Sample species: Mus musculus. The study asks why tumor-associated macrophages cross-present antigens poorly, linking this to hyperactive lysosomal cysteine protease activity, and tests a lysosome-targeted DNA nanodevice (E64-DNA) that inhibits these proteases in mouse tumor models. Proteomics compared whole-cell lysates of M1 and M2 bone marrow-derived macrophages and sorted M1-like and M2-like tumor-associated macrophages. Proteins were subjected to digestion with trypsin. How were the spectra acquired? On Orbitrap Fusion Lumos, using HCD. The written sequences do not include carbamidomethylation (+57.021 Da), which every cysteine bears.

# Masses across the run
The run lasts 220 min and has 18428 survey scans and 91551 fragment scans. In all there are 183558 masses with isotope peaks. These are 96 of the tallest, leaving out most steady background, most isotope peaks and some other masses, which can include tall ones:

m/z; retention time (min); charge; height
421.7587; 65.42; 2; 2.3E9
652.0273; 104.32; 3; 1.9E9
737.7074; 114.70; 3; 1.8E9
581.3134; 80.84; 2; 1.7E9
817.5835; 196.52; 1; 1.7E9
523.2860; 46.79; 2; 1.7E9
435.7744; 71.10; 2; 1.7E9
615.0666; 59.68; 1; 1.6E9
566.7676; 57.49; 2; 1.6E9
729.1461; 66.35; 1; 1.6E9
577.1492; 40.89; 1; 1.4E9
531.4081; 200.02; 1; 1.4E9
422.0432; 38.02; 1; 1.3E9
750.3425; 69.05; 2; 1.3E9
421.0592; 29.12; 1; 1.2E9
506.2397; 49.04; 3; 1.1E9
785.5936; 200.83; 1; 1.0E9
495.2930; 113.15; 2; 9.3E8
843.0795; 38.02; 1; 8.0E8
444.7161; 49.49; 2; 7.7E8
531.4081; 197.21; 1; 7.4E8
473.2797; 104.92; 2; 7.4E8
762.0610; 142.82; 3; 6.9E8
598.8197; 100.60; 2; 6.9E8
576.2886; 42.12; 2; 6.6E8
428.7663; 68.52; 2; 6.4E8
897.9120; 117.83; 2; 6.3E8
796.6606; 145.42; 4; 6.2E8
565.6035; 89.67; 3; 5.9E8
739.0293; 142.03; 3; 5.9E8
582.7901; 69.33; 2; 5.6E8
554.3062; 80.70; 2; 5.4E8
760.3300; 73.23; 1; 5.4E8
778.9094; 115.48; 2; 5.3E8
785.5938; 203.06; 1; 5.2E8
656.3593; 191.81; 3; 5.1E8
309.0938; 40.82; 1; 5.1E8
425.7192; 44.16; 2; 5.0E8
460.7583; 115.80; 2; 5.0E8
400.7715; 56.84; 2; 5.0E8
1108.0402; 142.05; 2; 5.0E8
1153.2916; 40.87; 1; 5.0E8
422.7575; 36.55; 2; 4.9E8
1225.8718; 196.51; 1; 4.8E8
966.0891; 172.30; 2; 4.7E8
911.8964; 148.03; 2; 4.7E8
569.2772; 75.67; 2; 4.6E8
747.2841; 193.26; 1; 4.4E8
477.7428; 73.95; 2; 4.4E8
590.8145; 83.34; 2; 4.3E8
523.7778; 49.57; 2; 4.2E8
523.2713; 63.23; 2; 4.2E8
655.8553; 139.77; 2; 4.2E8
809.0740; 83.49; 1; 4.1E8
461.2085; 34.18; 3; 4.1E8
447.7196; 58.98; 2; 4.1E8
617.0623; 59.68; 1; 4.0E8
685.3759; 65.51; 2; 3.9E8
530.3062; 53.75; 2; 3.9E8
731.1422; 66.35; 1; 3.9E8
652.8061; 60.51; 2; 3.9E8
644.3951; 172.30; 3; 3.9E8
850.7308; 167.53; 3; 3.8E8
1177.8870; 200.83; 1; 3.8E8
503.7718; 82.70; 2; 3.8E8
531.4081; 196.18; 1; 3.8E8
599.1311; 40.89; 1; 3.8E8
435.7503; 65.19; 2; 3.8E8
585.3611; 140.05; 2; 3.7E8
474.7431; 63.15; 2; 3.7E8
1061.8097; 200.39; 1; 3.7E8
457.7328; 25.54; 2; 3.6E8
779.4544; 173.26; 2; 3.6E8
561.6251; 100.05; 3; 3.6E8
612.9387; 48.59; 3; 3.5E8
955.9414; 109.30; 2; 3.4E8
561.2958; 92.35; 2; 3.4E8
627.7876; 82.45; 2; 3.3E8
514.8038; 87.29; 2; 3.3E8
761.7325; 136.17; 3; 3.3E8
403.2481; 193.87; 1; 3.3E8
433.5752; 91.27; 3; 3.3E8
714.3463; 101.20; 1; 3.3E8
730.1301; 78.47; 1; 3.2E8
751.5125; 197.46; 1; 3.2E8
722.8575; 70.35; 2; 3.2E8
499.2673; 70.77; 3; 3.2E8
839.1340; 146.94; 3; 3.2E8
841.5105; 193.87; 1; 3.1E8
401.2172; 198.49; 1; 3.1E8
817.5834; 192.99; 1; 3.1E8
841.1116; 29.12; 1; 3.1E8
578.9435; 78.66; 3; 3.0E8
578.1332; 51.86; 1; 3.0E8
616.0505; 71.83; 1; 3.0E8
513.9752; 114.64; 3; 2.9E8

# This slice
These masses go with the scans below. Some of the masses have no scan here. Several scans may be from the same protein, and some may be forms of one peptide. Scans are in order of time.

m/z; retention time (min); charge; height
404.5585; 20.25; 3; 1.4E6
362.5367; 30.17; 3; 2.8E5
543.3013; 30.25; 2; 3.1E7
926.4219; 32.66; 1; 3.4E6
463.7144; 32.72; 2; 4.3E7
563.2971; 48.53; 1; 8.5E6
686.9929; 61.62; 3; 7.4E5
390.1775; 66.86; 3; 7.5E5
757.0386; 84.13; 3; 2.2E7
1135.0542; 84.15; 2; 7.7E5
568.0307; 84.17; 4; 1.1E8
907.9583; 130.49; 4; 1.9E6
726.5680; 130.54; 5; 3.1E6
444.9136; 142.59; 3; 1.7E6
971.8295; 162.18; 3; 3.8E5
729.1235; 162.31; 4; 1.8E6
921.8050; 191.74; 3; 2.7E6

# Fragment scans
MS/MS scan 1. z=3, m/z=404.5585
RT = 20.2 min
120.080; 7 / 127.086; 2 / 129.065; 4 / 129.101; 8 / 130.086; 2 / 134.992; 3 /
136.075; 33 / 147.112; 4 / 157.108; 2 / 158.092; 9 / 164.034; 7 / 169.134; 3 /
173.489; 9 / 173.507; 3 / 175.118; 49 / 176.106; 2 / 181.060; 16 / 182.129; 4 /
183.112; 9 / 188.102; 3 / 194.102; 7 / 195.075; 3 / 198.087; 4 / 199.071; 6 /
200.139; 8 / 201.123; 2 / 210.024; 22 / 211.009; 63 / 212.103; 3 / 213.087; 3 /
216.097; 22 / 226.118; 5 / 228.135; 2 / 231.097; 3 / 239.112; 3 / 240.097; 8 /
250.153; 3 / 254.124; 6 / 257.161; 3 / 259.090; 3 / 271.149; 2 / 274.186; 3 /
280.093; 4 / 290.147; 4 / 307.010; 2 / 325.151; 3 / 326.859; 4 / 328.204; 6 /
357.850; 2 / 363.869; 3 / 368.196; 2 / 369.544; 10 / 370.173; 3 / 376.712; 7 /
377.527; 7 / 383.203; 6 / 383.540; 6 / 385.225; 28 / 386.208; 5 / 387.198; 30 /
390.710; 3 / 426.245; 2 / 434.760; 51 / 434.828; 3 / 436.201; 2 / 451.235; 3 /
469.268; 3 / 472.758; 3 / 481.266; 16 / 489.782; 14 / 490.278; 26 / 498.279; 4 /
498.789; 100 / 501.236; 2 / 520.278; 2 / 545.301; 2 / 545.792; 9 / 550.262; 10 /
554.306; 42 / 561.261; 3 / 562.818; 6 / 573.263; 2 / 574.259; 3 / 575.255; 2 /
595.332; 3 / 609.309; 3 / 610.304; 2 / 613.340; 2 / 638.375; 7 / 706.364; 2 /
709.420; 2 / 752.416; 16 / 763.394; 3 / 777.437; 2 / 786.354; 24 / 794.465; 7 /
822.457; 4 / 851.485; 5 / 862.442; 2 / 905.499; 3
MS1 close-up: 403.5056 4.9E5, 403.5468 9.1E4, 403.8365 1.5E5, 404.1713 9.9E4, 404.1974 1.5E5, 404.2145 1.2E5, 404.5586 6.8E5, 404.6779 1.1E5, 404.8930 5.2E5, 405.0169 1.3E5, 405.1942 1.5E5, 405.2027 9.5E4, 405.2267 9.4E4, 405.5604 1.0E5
Proposed peptide: SQQVNRPQVR [0.99]
Labelled peaks:
175.118 → y1
274.186 → y2
250.153 → y4++
328.204 → y5++
385.225 → y6++
434.760 → y7++
498.789 → y8++
562.818 → y9++
216.097 → b2
157.108 → y1-H2O
158.092 → y1-NH3
257.161 → y2-NH3
638.375 → y5-NH3
752.416 → y6-NH3
376.712 → y6-NH3++
851.485 → y7-NH3
426.245 → y7-NH3++
490.278 → y8-NH3++
554.306 → y9-NH3++
198.087 → b2-H2O
199.071 → b2-NH3
188.102 → a2
200.139 → int. QV-CO
226.118 → int. PQ
228.135 → int. QV
271.149 → int. NR
498.279 → int. QVNR

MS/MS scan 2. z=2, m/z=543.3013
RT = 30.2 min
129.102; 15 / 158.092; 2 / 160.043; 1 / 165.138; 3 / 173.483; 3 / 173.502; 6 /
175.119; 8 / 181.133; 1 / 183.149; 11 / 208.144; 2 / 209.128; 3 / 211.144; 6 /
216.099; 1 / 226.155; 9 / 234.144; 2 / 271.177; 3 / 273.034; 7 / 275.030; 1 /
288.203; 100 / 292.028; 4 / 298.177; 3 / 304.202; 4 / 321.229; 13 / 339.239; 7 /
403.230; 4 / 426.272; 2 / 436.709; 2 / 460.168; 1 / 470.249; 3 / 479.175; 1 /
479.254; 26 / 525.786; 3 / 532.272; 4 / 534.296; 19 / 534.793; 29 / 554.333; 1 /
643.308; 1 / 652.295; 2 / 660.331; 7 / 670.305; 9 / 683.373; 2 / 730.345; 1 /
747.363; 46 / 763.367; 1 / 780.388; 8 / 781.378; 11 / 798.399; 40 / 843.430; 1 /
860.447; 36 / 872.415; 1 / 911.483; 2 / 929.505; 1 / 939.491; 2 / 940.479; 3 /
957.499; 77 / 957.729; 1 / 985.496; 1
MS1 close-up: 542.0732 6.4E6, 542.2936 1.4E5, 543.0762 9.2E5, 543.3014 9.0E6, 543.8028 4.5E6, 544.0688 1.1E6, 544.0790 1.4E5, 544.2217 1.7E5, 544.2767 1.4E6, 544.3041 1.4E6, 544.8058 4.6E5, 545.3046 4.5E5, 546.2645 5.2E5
Proposed peptide: KPLSQEDLR [0.99]
Labelled peaks:
175.119 → y1
288.203 → y2
403.230 → y3
532.272 → y4
660.331 → y5
747.363 → y6
860.447 → y7
957.499 → y8
479.254 → y8++
226.155 → b2
339.239 → b3
426.272 → b4
554.333 → b5
683.373 → b6
798.399 → b7
911.483 → b8
158.092 → y1-NH3
271.177 → y2-NH3
643.308 → y5-NH3
939.491 → y8-H2O
940.479 → y8-NH3
470.249 → y8-H2O++
208.144 → b2-H2O
209.128 → b2-NH3
321.229 → b3-H2O
780.388 → b7-H2O
781.378 → b7-NH3
534.296 → precursor-H2O++
534.793 → precursor-NH3++
183.149 → int. PL-CO
211.144 → int. PL
216.099 → int. SQ
298.177 → int. PLS
460.168 → int. SQED
670.305 → int. PLSQED

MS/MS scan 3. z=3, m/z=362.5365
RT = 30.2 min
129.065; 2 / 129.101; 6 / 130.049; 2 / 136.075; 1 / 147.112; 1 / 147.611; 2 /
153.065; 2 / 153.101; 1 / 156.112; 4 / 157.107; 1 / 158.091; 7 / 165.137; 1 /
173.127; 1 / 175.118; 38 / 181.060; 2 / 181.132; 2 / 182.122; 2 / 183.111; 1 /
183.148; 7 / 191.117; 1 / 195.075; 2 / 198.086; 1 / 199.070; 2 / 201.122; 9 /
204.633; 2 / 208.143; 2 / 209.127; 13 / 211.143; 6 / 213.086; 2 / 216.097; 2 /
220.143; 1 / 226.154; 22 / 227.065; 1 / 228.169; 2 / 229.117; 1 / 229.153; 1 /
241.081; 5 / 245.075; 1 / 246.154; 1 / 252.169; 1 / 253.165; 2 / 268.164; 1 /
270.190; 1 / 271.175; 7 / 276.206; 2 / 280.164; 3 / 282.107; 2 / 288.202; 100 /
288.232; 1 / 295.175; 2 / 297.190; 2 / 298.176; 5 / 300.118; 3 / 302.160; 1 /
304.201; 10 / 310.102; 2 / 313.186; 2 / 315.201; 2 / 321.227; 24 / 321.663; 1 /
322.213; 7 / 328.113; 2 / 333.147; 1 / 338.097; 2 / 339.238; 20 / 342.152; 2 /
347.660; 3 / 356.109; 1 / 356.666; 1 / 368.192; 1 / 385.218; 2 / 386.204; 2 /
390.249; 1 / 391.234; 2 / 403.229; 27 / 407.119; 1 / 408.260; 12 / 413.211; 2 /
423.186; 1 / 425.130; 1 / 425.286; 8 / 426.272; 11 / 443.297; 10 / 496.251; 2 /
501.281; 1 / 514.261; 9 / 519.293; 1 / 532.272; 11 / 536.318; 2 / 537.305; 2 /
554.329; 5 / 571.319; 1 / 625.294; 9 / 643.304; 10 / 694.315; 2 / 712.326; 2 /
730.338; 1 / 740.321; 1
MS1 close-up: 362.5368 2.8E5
Same neutral mass as scan 2, at another charge and at about the same time. Shared peaks include scan 2's b2, b3, b4, b5, y1, y2, y3 and y4.
Proposed peptide: KPLSQEDLR [0.99]
Labelled peaks:
175.118 → y1
288.202 → y2
403.229 → y3
532.272 → y4
226.154 → b2
339.238 → b3
426.272 → b4
554.329 → b5
157.107 → y1-H2O
158.091 → y1-NH3
270.190 → y2-H2O
271.175 → y2-NH3
385.218 → y3-H2O
386.204 → y3-NH3
514.261 → y4-H2O
643.304 → y5-NH3
321.663 → y5-H2O++
730.338 → y6-NH3
208.143 → b2-H2O
209.127 → b2-NH3
321.227 → b3-H2O
322.213 → b3-NH3
408.260 → b4-H2O
204.633 → b4-H2O++
536.318 → b5-H2O
537.305 → b5-NH3
173.127 → int. LS-CO
183.111 → int. LS-H2O
183.148 → int. PL-CO
198.086 → int. SQ-H2O
201.122 → int. LS
211.143 → int. PL
216.097 → int. SQ
227.065 → int. ED-H2O
229.117 → int. DL
245.075 → int. ED
280.164 → int. PLS-H2O
298.176 → int. PLS

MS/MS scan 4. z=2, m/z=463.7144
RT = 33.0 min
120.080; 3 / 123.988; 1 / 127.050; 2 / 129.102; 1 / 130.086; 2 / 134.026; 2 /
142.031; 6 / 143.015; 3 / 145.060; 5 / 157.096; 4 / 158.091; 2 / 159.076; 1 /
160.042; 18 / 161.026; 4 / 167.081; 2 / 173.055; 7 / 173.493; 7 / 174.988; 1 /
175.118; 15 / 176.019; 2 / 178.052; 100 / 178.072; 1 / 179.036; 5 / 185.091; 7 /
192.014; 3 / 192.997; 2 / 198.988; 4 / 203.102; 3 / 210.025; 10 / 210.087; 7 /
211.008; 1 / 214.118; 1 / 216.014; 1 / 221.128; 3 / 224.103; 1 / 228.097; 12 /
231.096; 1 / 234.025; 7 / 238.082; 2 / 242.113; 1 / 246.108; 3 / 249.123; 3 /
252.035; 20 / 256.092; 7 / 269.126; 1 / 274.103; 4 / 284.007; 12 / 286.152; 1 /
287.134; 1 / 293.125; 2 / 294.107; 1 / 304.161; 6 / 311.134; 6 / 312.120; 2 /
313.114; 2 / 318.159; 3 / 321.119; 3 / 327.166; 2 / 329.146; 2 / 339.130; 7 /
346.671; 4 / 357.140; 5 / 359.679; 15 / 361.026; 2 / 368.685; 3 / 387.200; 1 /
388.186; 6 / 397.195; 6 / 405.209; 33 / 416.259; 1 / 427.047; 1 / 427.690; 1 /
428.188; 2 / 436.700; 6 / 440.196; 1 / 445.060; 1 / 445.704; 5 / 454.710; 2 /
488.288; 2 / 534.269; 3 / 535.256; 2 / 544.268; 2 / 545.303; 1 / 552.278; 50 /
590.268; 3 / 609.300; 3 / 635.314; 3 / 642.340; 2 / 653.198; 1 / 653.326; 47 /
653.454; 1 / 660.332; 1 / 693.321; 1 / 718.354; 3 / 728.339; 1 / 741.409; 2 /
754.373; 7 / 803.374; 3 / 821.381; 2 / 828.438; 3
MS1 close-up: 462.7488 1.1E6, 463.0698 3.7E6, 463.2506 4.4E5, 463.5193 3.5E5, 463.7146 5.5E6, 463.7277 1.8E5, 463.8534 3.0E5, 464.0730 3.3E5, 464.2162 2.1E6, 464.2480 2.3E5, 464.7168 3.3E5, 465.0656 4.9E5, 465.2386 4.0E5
Proposed peptide: DGTTFTER [0.99]
Labelled peaks:
175.118 → y1
304.161 → y2
405.209 → y3
552.278 → y4
653.326 → y5
327.166 → y5++
754.373 → y6
173.055 → b2
274.103 → b3
158.091 → y1-NH3
286.152 → y2-H2O
287.134 → y2-NH3
387.200 → y3-H2O
388.186 → y3-NH3
534.269 → y4-H2O
535.256 → y4-NH3
635.314 → y5-H2O
318.159 → y5-H2O++
368.685 → y6-H2O++
397.195 → y7-H2O++
256.092 → b3-H2O
357.140 → b4-H2O
145.060 → a2
246.108 → a3
454.710 → precursor-H2O++
120.080 → F immonium

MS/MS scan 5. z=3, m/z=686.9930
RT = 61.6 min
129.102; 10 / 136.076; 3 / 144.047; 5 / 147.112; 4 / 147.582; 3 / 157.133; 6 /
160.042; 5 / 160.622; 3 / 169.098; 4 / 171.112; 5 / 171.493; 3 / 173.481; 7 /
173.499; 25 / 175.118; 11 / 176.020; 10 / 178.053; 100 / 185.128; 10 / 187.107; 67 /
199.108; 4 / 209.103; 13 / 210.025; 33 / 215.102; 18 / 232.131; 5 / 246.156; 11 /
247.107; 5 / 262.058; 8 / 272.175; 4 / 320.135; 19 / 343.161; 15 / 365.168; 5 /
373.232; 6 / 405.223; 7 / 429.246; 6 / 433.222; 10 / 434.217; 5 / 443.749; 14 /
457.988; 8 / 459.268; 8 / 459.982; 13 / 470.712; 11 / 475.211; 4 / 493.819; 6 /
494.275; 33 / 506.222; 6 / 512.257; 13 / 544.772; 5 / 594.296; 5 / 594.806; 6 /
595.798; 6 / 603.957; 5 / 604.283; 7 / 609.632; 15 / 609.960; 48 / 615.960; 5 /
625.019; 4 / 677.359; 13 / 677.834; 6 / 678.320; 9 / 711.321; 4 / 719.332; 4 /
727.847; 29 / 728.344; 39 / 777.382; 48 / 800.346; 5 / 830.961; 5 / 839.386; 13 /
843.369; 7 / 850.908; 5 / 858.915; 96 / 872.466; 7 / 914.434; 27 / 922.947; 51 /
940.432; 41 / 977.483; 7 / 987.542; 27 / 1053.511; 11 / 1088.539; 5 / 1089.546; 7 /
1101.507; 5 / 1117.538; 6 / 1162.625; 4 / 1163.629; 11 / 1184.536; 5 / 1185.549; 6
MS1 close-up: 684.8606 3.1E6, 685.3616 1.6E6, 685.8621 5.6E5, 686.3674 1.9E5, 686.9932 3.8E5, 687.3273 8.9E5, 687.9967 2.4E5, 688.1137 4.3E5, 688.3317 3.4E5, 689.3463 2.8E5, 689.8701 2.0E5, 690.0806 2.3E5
Proposed peptide: DVQYVNRPFPDSEHEAR [0.99]
Labelled peaks:
175.118 → y1
246.156 → y2
512.257 → y4
728.344 → y6
843.369 → y7
470.712 → y8++
1184.536 → y10
727.847 → y12++
777.382 → y13++
858.915 → y14++
922.947 → y15++
215.102 → b2
343.161 → b3
506.222 → b4
719.332 → b6
914.434 → y15-NH3++
187.107 → a2
136.076 → Y immonium
1185.549 → y10 isotope

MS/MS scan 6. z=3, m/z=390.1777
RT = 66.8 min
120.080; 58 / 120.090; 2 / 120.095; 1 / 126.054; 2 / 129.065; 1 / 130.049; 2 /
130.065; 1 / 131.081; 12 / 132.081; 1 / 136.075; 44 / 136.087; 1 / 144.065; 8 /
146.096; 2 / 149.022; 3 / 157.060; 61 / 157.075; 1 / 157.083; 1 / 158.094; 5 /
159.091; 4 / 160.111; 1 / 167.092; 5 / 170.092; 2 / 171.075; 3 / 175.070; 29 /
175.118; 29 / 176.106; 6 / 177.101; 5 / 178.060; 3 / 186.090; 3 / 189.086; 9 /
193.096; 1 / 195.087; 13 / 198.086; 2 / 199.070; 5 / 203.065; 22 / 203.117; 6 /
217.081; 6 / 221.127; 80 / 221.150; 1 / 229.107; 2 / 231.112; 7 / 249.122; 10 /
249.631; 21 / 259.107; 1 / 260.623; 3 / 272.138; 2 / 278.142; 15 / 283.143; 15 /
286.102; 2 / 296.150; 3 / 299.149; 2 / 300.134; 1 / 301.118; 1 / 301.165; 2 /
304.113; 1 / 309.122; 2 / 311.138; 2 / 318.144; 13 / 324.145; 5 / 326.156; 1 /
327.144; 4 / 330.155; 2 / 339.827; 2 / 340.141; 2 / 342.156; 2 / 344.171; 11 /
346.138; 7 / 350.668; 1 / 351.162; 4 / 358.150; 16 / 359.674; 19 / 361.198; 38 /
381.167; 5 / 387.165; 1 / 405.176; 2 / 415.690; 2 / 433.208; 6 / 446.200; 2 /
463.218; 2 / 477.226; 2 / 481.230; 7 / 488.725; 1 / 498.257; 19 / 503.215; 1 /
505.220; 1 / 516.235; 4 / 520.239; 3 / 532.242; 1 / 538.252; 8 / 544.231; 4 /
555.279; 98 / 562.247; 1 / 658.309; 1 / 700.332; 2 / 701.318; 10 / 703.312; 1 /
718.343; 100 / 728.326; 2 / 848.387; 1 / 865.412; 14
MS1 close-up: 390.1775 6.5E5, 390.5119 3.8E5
Proposed peptide: SDTFYGHWR [0.99]
Labelled peaks:
175.118 → y1
361.198 → y2
498.257 → y3
249.631 → y3++
555.279 → y4
278.142 → y4++
718.343 → y5
359.674 → y5++
865.412 → y6
433.208 → y6++
203.065 → b2
304.113 → b3
158.094 → y1-NH3
344.171 → y2-NH3
481.230 → y3-NH3
538.252 → y4-NH3
701.318 → y5-NH3
351.162 → y5-NH3++
848.387 → y6-NH3
532.242 → y8-H2O++
286.102 → b3-H2O
175.070 → a2
167.092 → int. GH-CO
189.086 → int. DT-CO
195.087 → int. GH
199.070 → int. DT-H2O
217.081 → int. DT
221.127 → int. TF-CO
231.112 → int. TF-H2O
249.122 → int. TF
283.143 → int. FY-CO
296.150 → int. HW-CO
311.138 → int. FY
324.145 → int. HW
358.150 → int. YGH
381.167 → int. GHW
505.220 → int. FYGH
544.231 → int. YGHW
120.080 → F immonium
136.075 → Y immonium
159.091 → W immonium

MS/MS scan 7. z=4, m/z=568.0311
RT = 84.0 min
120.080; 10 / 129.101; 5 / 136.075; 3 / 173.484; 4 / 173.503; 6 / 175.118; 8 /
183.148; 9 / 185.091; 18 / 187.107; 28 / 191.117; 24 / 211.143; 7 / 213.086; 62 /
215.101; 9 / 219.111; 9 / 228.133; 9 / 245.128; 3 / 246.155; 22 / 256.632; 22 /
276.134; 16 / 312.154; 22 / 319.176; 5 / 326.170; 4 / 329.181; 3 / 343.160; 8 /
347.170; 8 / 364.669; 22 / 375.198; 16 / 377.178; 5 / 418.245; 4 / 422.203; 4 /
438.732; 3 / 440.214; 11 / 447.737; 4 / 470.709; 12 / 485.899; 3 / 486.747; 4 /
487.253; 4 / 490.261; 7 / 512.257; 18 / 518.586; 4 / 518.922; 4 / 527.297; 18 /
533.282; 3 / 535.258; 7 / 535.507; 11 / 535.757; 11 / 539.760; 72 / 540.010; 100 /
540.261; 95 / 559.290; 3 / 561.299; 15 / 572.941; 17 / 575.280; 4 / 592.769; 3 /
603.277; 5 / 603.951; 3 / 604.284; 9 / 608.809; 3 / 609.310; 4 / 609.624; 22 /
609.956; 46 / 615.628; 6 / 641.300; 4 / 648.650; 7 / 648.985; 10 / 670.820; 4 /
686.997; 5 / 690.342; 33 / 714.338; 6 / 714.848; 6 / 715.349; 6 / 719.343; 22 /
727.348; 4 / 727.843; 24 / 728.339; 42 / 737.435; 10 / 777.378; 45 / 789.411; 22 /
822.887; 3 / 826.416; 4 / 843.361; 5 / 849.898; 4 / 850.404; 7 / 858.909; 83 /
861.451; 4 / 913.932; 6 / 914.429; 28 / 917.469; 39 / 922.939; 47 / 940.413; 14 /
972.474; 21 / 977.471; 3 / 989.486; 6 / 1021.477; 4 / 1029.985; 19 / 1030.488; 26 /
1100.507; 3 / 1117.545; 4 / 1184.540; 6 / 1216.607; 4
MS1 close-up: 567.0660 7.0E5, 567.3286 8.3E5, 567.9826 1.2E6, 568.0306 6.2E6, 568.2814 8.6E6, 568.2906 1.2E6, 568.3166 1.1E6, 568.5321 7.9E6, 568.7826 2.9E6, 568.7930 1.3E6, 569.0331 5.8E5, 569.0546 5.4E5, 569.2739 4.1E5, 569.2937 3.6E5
Against scan 5, the neutral mass is about 210.14 Da heavier. The peaks in common include scan 5's y6, y7, y8++, y10, y12++, y13++, y14++ and y15++.
Proposed peptide: IPDVQYVNRPFPDSEHEAR [0.99]
Labelled peaks:
175.118 → y1
246.155 → y2
375.198 → y3
512.257 → y4
256.632 → y4++
641.300 → y5
728.339 → y6
364.669 → y6++
843.361 → y7
940.413 → y8
470.709 → y8++
1184.540 → y10
592.769 → y10++
670.820 → y11++
727.843 → y12++
777.378 → y13++
518.586 → y13+++
858.909 → y14++
572.941 → y14+++
922.939 → y15++
615.628 → y15+++
972.474 → y16++
648.650 → y16+++
1029.985 → y17++
686.997 → y17+++
719.343 → y18+++
539.760 → y18++++
211.143 → b2
326.170 → b3
849.898 → y14-H2O++
850.404 → y14-NH3++
913.932 → y15-H2O++
914.429 → y15-NH3++
1021.477 → y17-NH3++
183.148 → a2
185.091 → int. PD-CO
187.107 → int. DV-CO
213.086 → int. PD
215.101 → int. DV
228.133 → int. VQ
245.128 → int. PF
312.154 → int. PDV
343.160 → int. DVQ
440.214 → int. PDVQ
533.282 → int. YVNR
603.277 → int. PDVQY
120.080 → F immonium
136.075 → Y immonium
518.922 → y13+++ isotope
540.010 → y18++++ isotope
540.261 → y18++++ 2nd isotope
648.985 → y16+++ isotope
1030.488 → y17++ isotope

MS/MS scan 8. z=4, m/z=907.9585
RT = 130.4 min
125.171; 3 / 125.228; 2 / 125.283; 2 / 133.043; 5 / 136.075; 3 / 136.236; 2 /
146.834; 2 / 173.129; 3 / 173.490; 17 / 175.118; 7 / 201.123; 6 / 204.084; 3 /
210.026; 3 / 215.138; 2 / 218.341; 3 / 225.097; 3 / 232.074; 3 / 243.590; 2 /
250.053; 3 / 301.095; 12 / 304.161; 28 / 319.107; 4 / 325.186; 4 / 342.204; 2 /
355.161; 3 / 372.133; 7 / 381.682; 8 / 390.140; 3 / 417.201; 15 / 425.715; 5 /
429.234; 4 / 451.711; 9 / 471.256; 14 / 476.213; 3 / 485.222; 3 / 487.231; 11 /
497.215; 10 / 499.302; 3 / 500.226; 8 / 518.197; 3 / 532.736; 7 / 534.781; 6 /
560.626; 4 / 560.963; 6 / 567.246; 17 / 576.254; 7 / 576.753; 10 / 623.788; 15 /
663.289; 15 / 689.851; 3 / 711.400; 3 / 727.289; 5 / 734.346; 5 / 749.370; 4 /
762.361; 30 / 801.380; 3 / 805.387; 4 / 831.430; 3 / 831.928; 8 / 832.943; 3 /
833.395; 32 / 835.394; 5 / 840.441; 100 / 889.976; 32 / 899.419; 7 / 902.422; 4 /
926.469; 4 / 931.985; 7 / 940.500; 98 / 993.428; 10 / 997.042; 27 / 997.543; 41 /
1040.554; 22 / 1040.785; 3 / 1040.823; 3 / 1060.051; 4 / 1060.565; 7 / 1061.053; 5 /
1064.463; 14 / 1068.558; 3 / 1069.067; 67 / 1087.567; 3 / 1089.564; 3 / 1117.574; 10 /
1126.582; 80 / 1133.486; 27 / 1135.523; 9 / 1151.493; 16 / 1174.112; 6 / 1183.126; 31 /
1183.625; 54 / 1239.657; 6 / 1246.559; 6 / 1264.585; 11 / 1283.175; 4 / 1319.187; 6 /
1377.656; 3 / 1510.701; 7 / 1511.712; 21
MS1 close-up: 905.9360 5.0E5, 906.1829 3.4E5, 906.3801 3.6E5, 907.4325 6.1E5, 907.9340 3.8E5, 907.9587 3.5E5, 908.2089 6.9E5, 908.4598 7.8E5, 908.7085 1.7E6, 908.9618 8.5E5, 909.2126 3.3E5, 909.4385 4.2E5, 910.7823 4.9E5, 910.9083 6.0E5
Proposed peptide: HSFQYVACASLLDGSITVPSFHSQQVNRPQVR [0.99]
Labelled peaks:
175.118 → y1
499.302 → y4
840.441 → y14++
560.626 → y14+++
889.976 → y15++
940.500 → y16++
997.042 → y17++
1040.554 → y18++
1069.067 → y19++
1126.582 → y20++
1183.126 → y21++
1239.657 → y22++
1283.175 → y23++
225.097 → b2
500.226 → b4
663.289 → b5
762.361 → b6
381.682 → b6++
833.395 → b7
417.201 → b7++
993.428 → b8
497.215 → b8++
1064.463 → b9
532.736 → b9++
1151.493 → b10
576.254 → b10++
1264.585 → b11
1377.656 → b12
831.430 → y14-H2O++
831.928 → y14-NH3++
931.985 → y16-NH3++
1060.051 → y19-H2O++
1060.565 → y19-NH3++
1117.574 → y20-H2O++
1174.112 → y21-H2O++
1133.486 → b10-H2O
567.246 → b10-H2O++
1246.559 → b11-H2O
623.788 → b11-H2O++
173.129 → int. SL-CO
201.123 → int. SL
215.138 → int. IT
232.074 → int. AC
301.095 → int. CAS-H2O
319.107 → int. CAS
325.186 → int. PQV
342.204 → int. LLD
429.234 → int. SLLD
133.043 → C(cam) immonium
136.075 → Y immonium
560.963 → y14+++ isotope
576.753 → b10++ isotope
997.543 → y17++ isotope
1183.625 → y21++ isotope

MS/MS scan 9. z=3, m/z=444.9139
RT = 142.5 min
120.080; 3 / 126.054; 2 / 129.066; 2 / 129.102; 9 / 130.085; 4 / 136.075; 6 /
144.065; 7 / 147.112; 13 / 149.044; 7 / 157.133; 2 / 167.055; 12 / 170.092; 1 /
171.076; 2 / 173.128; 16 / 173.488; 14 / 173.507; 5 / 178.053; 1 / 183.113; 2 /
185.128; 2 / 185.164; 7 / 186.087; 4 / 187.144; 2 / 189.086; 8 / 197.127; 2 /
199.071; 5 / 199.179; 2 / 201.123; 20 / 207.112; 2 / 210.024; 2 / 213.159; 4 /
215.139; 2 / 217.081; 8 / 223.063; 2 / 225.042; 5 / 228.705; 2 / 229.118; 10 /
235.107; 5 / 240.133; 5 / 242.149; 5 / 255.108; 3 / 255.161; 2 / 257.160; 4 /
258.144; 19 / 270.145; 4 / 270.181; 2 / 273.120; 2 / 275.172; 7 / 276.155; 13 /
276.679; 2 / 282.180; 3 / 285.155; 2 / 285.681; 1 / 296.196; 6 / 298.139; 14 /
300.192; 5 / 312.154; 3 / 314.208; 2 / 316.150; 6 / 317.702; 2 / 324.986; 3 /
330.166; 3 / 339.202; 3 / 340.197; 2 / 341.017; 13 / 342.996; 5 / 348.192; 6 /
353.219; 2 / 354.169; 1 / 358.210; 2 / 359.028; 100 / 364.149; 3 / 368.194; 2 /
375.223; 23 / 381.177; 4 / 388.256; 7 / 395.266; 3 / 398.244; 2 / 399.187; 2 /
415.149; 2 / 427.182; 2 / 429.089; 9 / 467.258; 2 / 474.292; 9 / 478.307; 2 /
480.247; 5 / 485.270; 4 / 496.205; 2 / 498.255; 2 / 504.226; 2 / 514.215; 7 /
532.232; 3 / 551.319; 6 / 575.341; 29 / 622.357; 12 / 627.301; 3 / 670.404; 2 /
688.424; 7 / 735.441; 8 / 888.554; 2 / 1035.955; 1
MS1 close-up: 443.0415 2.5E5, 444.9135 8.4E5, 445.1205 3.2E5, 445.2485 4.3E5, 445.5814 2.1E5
Proposed peptide: DTVESLITVVEK [0.99]
Labelled peaks:
147.112 → y1
276.155 → y2
375.223 → y3
474.292 → y4
575.341 → y5
688.424 → y6
217.081 → b2
316.150 → b3
532.232 → b5
129.102 → y1-H2O
130.085 → y1-NH3
258.144 → y2-H2O
670.404 → y6-H2O
199.071 → b2-H2O
298.139 → b3-H2O
427.182 → b4-H2O
514.215 → b5-H2O
627.301 → b6-H2O
189.086 → a2
504.226 → a5
282.180 → int. TVV-H2O
296.196 → int. SLI-H2O
300.192 → int. TVV
312.154 → int. TVE-H2O
314.208 → int. SLI
330.166 → int. TVE
Probably co-isolated: LVGQSIIAYLQK, charge 3, m/z 444.93; its peaks: b2 213.159, b3 270.181, y2 275.172, y3 388.256, b5 485.270, y4 551.319, y5 622.357, y6 735.441

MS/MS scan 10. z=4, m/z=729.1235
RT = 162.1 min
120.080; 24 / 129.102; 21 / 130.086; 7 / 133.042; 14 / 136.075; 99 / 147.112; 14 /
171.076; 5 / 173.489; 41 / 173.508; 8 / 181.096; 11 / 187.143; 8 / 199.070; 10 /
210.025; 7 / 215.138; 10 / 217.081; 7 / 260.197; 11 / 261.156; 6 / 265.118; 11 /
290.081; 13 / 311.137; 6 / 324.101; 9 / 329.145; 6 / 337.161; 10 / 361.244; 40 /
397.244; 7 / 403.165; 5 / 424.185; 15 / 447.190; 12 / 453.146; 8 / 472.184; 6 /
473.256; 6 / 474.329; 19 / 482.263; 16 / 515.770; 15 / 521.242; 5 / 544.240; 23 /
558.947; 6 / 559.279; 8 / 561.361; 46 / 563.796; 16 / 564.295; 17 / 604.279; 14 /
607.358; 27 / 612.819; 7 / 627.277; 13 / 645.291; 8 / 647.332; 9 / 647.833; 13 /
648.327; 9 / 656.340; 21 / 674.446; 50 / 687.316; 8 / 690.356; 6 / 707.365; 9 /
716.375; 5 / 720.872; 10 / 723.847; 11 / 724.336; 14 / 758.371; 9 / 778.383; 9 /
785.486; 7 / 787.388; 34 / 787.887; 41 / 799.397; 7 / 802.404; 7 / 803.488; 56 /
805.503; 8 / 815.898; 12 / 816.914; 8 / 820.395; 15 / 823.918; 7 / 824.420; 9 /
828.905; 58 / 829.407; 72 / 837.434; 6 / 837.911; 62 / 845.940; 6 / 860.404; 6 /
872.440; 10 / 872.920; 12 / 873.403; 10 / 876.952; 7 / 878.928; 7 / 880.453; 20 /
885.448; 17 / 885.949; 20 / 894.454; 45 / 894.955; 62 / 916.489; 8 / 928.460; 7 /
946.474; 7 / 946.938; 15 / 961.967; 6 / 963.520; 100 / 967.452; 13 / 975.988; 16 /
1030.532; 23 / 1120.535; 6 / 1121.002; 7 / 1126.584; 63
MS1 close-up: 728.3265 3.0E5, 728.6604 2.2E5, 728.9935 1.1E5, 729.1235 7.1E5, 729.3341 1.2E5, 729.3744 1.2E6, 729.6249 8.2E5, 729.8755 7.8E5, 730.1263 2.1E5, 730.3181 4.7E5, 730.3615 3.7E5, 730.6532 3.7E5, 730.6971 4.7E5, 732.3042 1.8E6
Proposed peptide: VKLEHPPDNPPSFDTLYCEISITLK [0.99]
Labelled peaks:
147.112 → y1
260.197 → y2
361.244 → y3
474.329 → y4
561.361 → y5
674.446 → y6
803.488 → y7
963.520 → y8
482.263 → y8++
1126.584 → y9
563.796 → y9++
607.358 → b5
916.489 → b8
1030.532 → b9
515.770 → b9++
564.295 → b10++
612.819 → b11++
656.340 → b12++
787.388 → b14++
837.911 → b15++
558.947 → b15+++
894.454 → b16++
975.988 → b17++
129.102 → y1-H2O
130.086 → y1-NH3
785.486 → y7-H2O
473.256 → y8-H2O++
647.332 → b12-H2O++
647.833 → b12-NH3++
720.872 → b13-H2O++
778.383 → b14-H2O++
828.905 → b15-H2O++
187.143 → int. TL-CO
199.070 → int. DT-H2O
215.138 → int. TL
217.081 → int. DT
290.081 → int. CE
324.101 → int. YC
403.165 → int. CEI
424.185 → int. PPDN
447.190 → int. PSFD
453.146 → int. YCE
544.240 → int. PPSFD
645.291 → int. PPSFDT
120.080 → F immonium
133.042 → C(cam) immonium
136.075 → Y immonium
559.279 → b15+++ isotope
787.887 → b14++ isotope
829.407 → b15-H2O++ isotope
894.955 → b16++ isotope

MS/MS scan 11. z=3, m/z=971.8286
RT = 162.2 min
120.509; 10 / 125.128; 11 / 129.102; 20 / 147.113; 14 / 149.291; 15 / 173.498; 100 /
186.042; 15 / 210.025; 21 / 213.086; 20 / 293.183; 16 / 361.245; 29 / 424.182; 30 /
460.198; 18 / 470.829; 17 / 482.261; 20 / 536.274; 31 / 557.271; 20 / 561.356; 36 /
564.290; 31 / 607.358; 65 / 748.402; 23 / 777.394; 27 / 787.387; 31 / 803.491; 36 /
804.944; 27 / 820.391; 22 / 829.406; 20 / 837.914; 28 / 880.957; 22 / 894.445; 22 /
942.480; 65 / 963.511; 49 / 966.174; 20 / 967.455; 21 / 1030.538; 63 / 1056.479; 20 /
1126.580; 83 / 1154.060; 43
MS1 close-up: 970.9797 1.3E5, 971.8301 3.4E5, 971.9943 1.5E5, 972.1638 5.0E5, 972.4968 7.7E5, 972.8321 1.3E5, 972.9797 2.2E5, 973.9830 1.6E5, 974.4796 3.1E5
The same neutral mass as scan 10, in a different charge state and at about the same time. The peaks in common include that scan's b16++, y1, y3, y5, y7, y8, y8++ and y9.
Proposed peptide: VKLEHPPDNPPSFDTLYCEISITLK [0.90]
Labelled peaks:
147.113 → y1
361.245 → y3
561.356 → y5
803.491 → y7
963.511 → y8
482.261 → y8++
1126.580 → y9
942.480 → y16++
1154.060 → y20++
607.358 → b5
1030.538 → b9
564.290 → b10++
787.387 → b14++
837.914 → b15++
894.445 → b16++
129.102 → y1-H2O
829.406 → b15-NH3++
967.455 → b17-NH3++
213.086 → int. PD
424.182 → int. PPDN

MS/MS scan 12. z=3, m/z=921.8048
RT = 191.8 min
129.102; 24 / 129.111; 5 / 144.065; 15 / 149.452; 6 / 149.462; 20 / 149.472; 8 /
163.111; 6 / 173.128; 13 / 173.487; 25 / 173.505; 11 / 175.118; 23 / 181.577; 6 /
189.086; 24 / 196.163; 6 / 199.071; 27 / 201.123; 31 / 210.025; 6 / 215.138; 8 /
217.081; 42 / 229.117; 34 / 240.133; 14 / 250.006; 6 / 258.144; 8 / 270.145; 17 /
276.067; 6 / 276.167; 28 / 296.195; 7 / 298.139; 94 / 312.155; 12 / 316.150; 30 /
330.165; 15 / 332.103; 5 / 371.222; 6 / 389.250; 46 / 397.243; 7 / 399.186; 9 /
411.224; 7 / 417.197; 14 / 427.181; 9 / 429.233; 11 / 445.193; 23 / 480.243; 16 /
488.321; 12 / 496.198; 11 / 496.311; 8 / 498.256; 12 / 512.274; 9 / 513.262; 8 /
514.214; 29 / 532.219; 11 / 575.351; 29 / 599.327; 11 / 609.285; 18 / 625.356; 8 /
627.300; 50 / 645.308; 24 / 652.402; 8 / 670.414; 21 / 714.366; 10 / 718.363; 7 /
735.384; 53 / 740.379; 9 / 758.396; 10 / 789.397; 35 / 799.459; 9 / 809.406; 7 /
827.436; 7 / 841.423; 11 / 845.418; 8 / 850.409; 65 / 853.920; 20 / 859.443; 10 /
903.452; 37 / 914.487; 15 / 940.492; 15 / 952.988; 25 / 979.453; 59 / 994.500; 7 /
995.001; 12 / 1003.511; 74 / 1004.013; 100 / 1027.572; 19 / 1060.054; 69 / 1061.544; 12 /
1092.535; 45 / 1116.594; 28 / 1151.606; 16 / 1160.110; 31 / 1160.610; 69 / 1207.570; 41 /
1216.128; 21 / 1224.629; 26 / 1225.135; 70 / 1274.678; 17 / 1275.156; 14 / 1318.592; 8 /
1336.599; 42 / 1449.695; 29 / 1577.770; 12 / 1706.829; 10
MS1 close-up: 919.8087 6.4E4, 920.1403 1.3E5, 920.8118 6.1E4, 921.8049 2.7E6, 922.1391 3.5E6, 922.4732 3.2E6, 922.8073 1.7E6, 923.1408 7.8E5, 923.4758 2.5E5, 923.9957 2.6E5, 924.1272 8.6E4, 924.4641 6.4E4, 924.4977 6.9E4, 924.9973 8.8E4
Against scan 9, the neutral mass is about 1430.67 Da heavier. Recurring here: that scan's b2, b3 and b5. Moved by the same mass: scan 9's y1 to 1577.770 (y13 here), y2 to 1706.829 (y14 here).
Proposed peptide: DTVESLITVVEKLEDLEDCSVLTR [0.99]
Labelled peaks:
175.118 → y1
276.167 → y2
389.250 → y3
488.321 → y4
575.351 → y5
735.384 → y6
850.409 → y7
979.453 → y8
1092.535 → y9
1207.570 → y10
1336.599 → y11
1449.695 → y12
1577.770 → y13
789.397 → y13++
1706.829 → y14
853.920 → y14++
903.452 → y15++
952.988 → y16++
1003.511 → y17++
1060.054 → y18++
1116.594 → y19++
1160.110 → y20++
1224.629 → y21++
217.081 → b2
316.150 → b3
445.193 → b4
532.219 → b5
645.308 → b6
758.396 → b7
859.443 → b8
718.363 → y6-NH3
417.197 → y7-NH3++
1318.592 → y11-H2O
994.500 → y17-H2O++
995.001 → y17-NH3++
1151.606 → y20-NH3++
1216.128 → y21-NH3++
199.071 → b2-H2O
298.139 → b3-H2O
427.181 → b4-H2O
514.214 → b5-H2O
627.300 → b6-H2O
740.379 → b7-H2O
841.423 → b8-H2O
940.492 → b9-H2O
827.436 → b15-H2O++
189.086 → a2
173.128 → int. TV-CO
201.123 → int. TV
215.138 → int. IT
229.117 → int. VE
240.133 → int. EK-H2O
258.144 → int. EK
276.067 → int. DC
312.155 → int. TVE-H2O
330.165 → int. TVE
429.233 → int. VESL
1004.013 → y17++ isotope
1160.610 → y20++ isotope
1225.135 → y21++ isotope

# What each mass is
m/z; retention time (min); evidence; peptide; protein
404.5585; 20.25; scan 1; SQQVNRPQVR; Acod1
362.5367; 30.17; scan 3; KPLSQEDLR; Acod1
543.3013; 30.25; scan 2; KPLSQEDLR; Acod1
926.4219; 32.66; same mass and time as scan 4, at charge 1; DGTTFTER; Acod1
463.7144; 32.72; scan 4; DGTTFTER; Acod1
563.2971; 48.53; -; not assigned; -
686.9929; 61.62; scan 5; DVQYVNRPFPDSEHEAR; Acod1
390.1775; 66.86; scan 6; SDTFYGHWR; Acod1
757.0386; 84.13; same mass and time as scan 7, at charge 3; IPDVQYVNRPFPDSEHEAR; Acod1
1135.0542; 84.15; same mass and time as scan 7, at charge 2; IPDVQYVNRPFPDSEHEAR; Acod1
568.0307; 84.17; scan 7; IPDVQYVNRPFPDSEHEAR; Acod1
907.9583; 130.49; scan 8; HSFQYVACASLLDGSITVPSFHSQQVNRPQVR; Acod1
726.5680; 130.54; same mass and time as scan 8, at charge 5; HSFQYVACASLLDGSITVPSFHSQQVNRPQVR; Acod1
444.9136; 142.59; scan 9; DTVESLITVVEK; Acod1
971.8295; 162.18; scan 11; VKLEHPPDNPPSFDTLYCEISITLK; Acod1
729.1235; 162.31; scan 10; VKLEHPPDNPPSFDTLYCEISITLK; Acod1
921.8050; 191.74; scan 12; DTVESLITVVEKLEDLEDCSVLTR; Acod1

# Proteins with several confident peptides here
- Scans 1, 2, 3, 4, 5, 6, 7, 8, 9, 10, 11 and 12: 10 peptides of Cis-aconitate decarboxylase (Acod1, P54987). These scans cover residues 314-364, 370-420 and 434-457 of its 488 residues.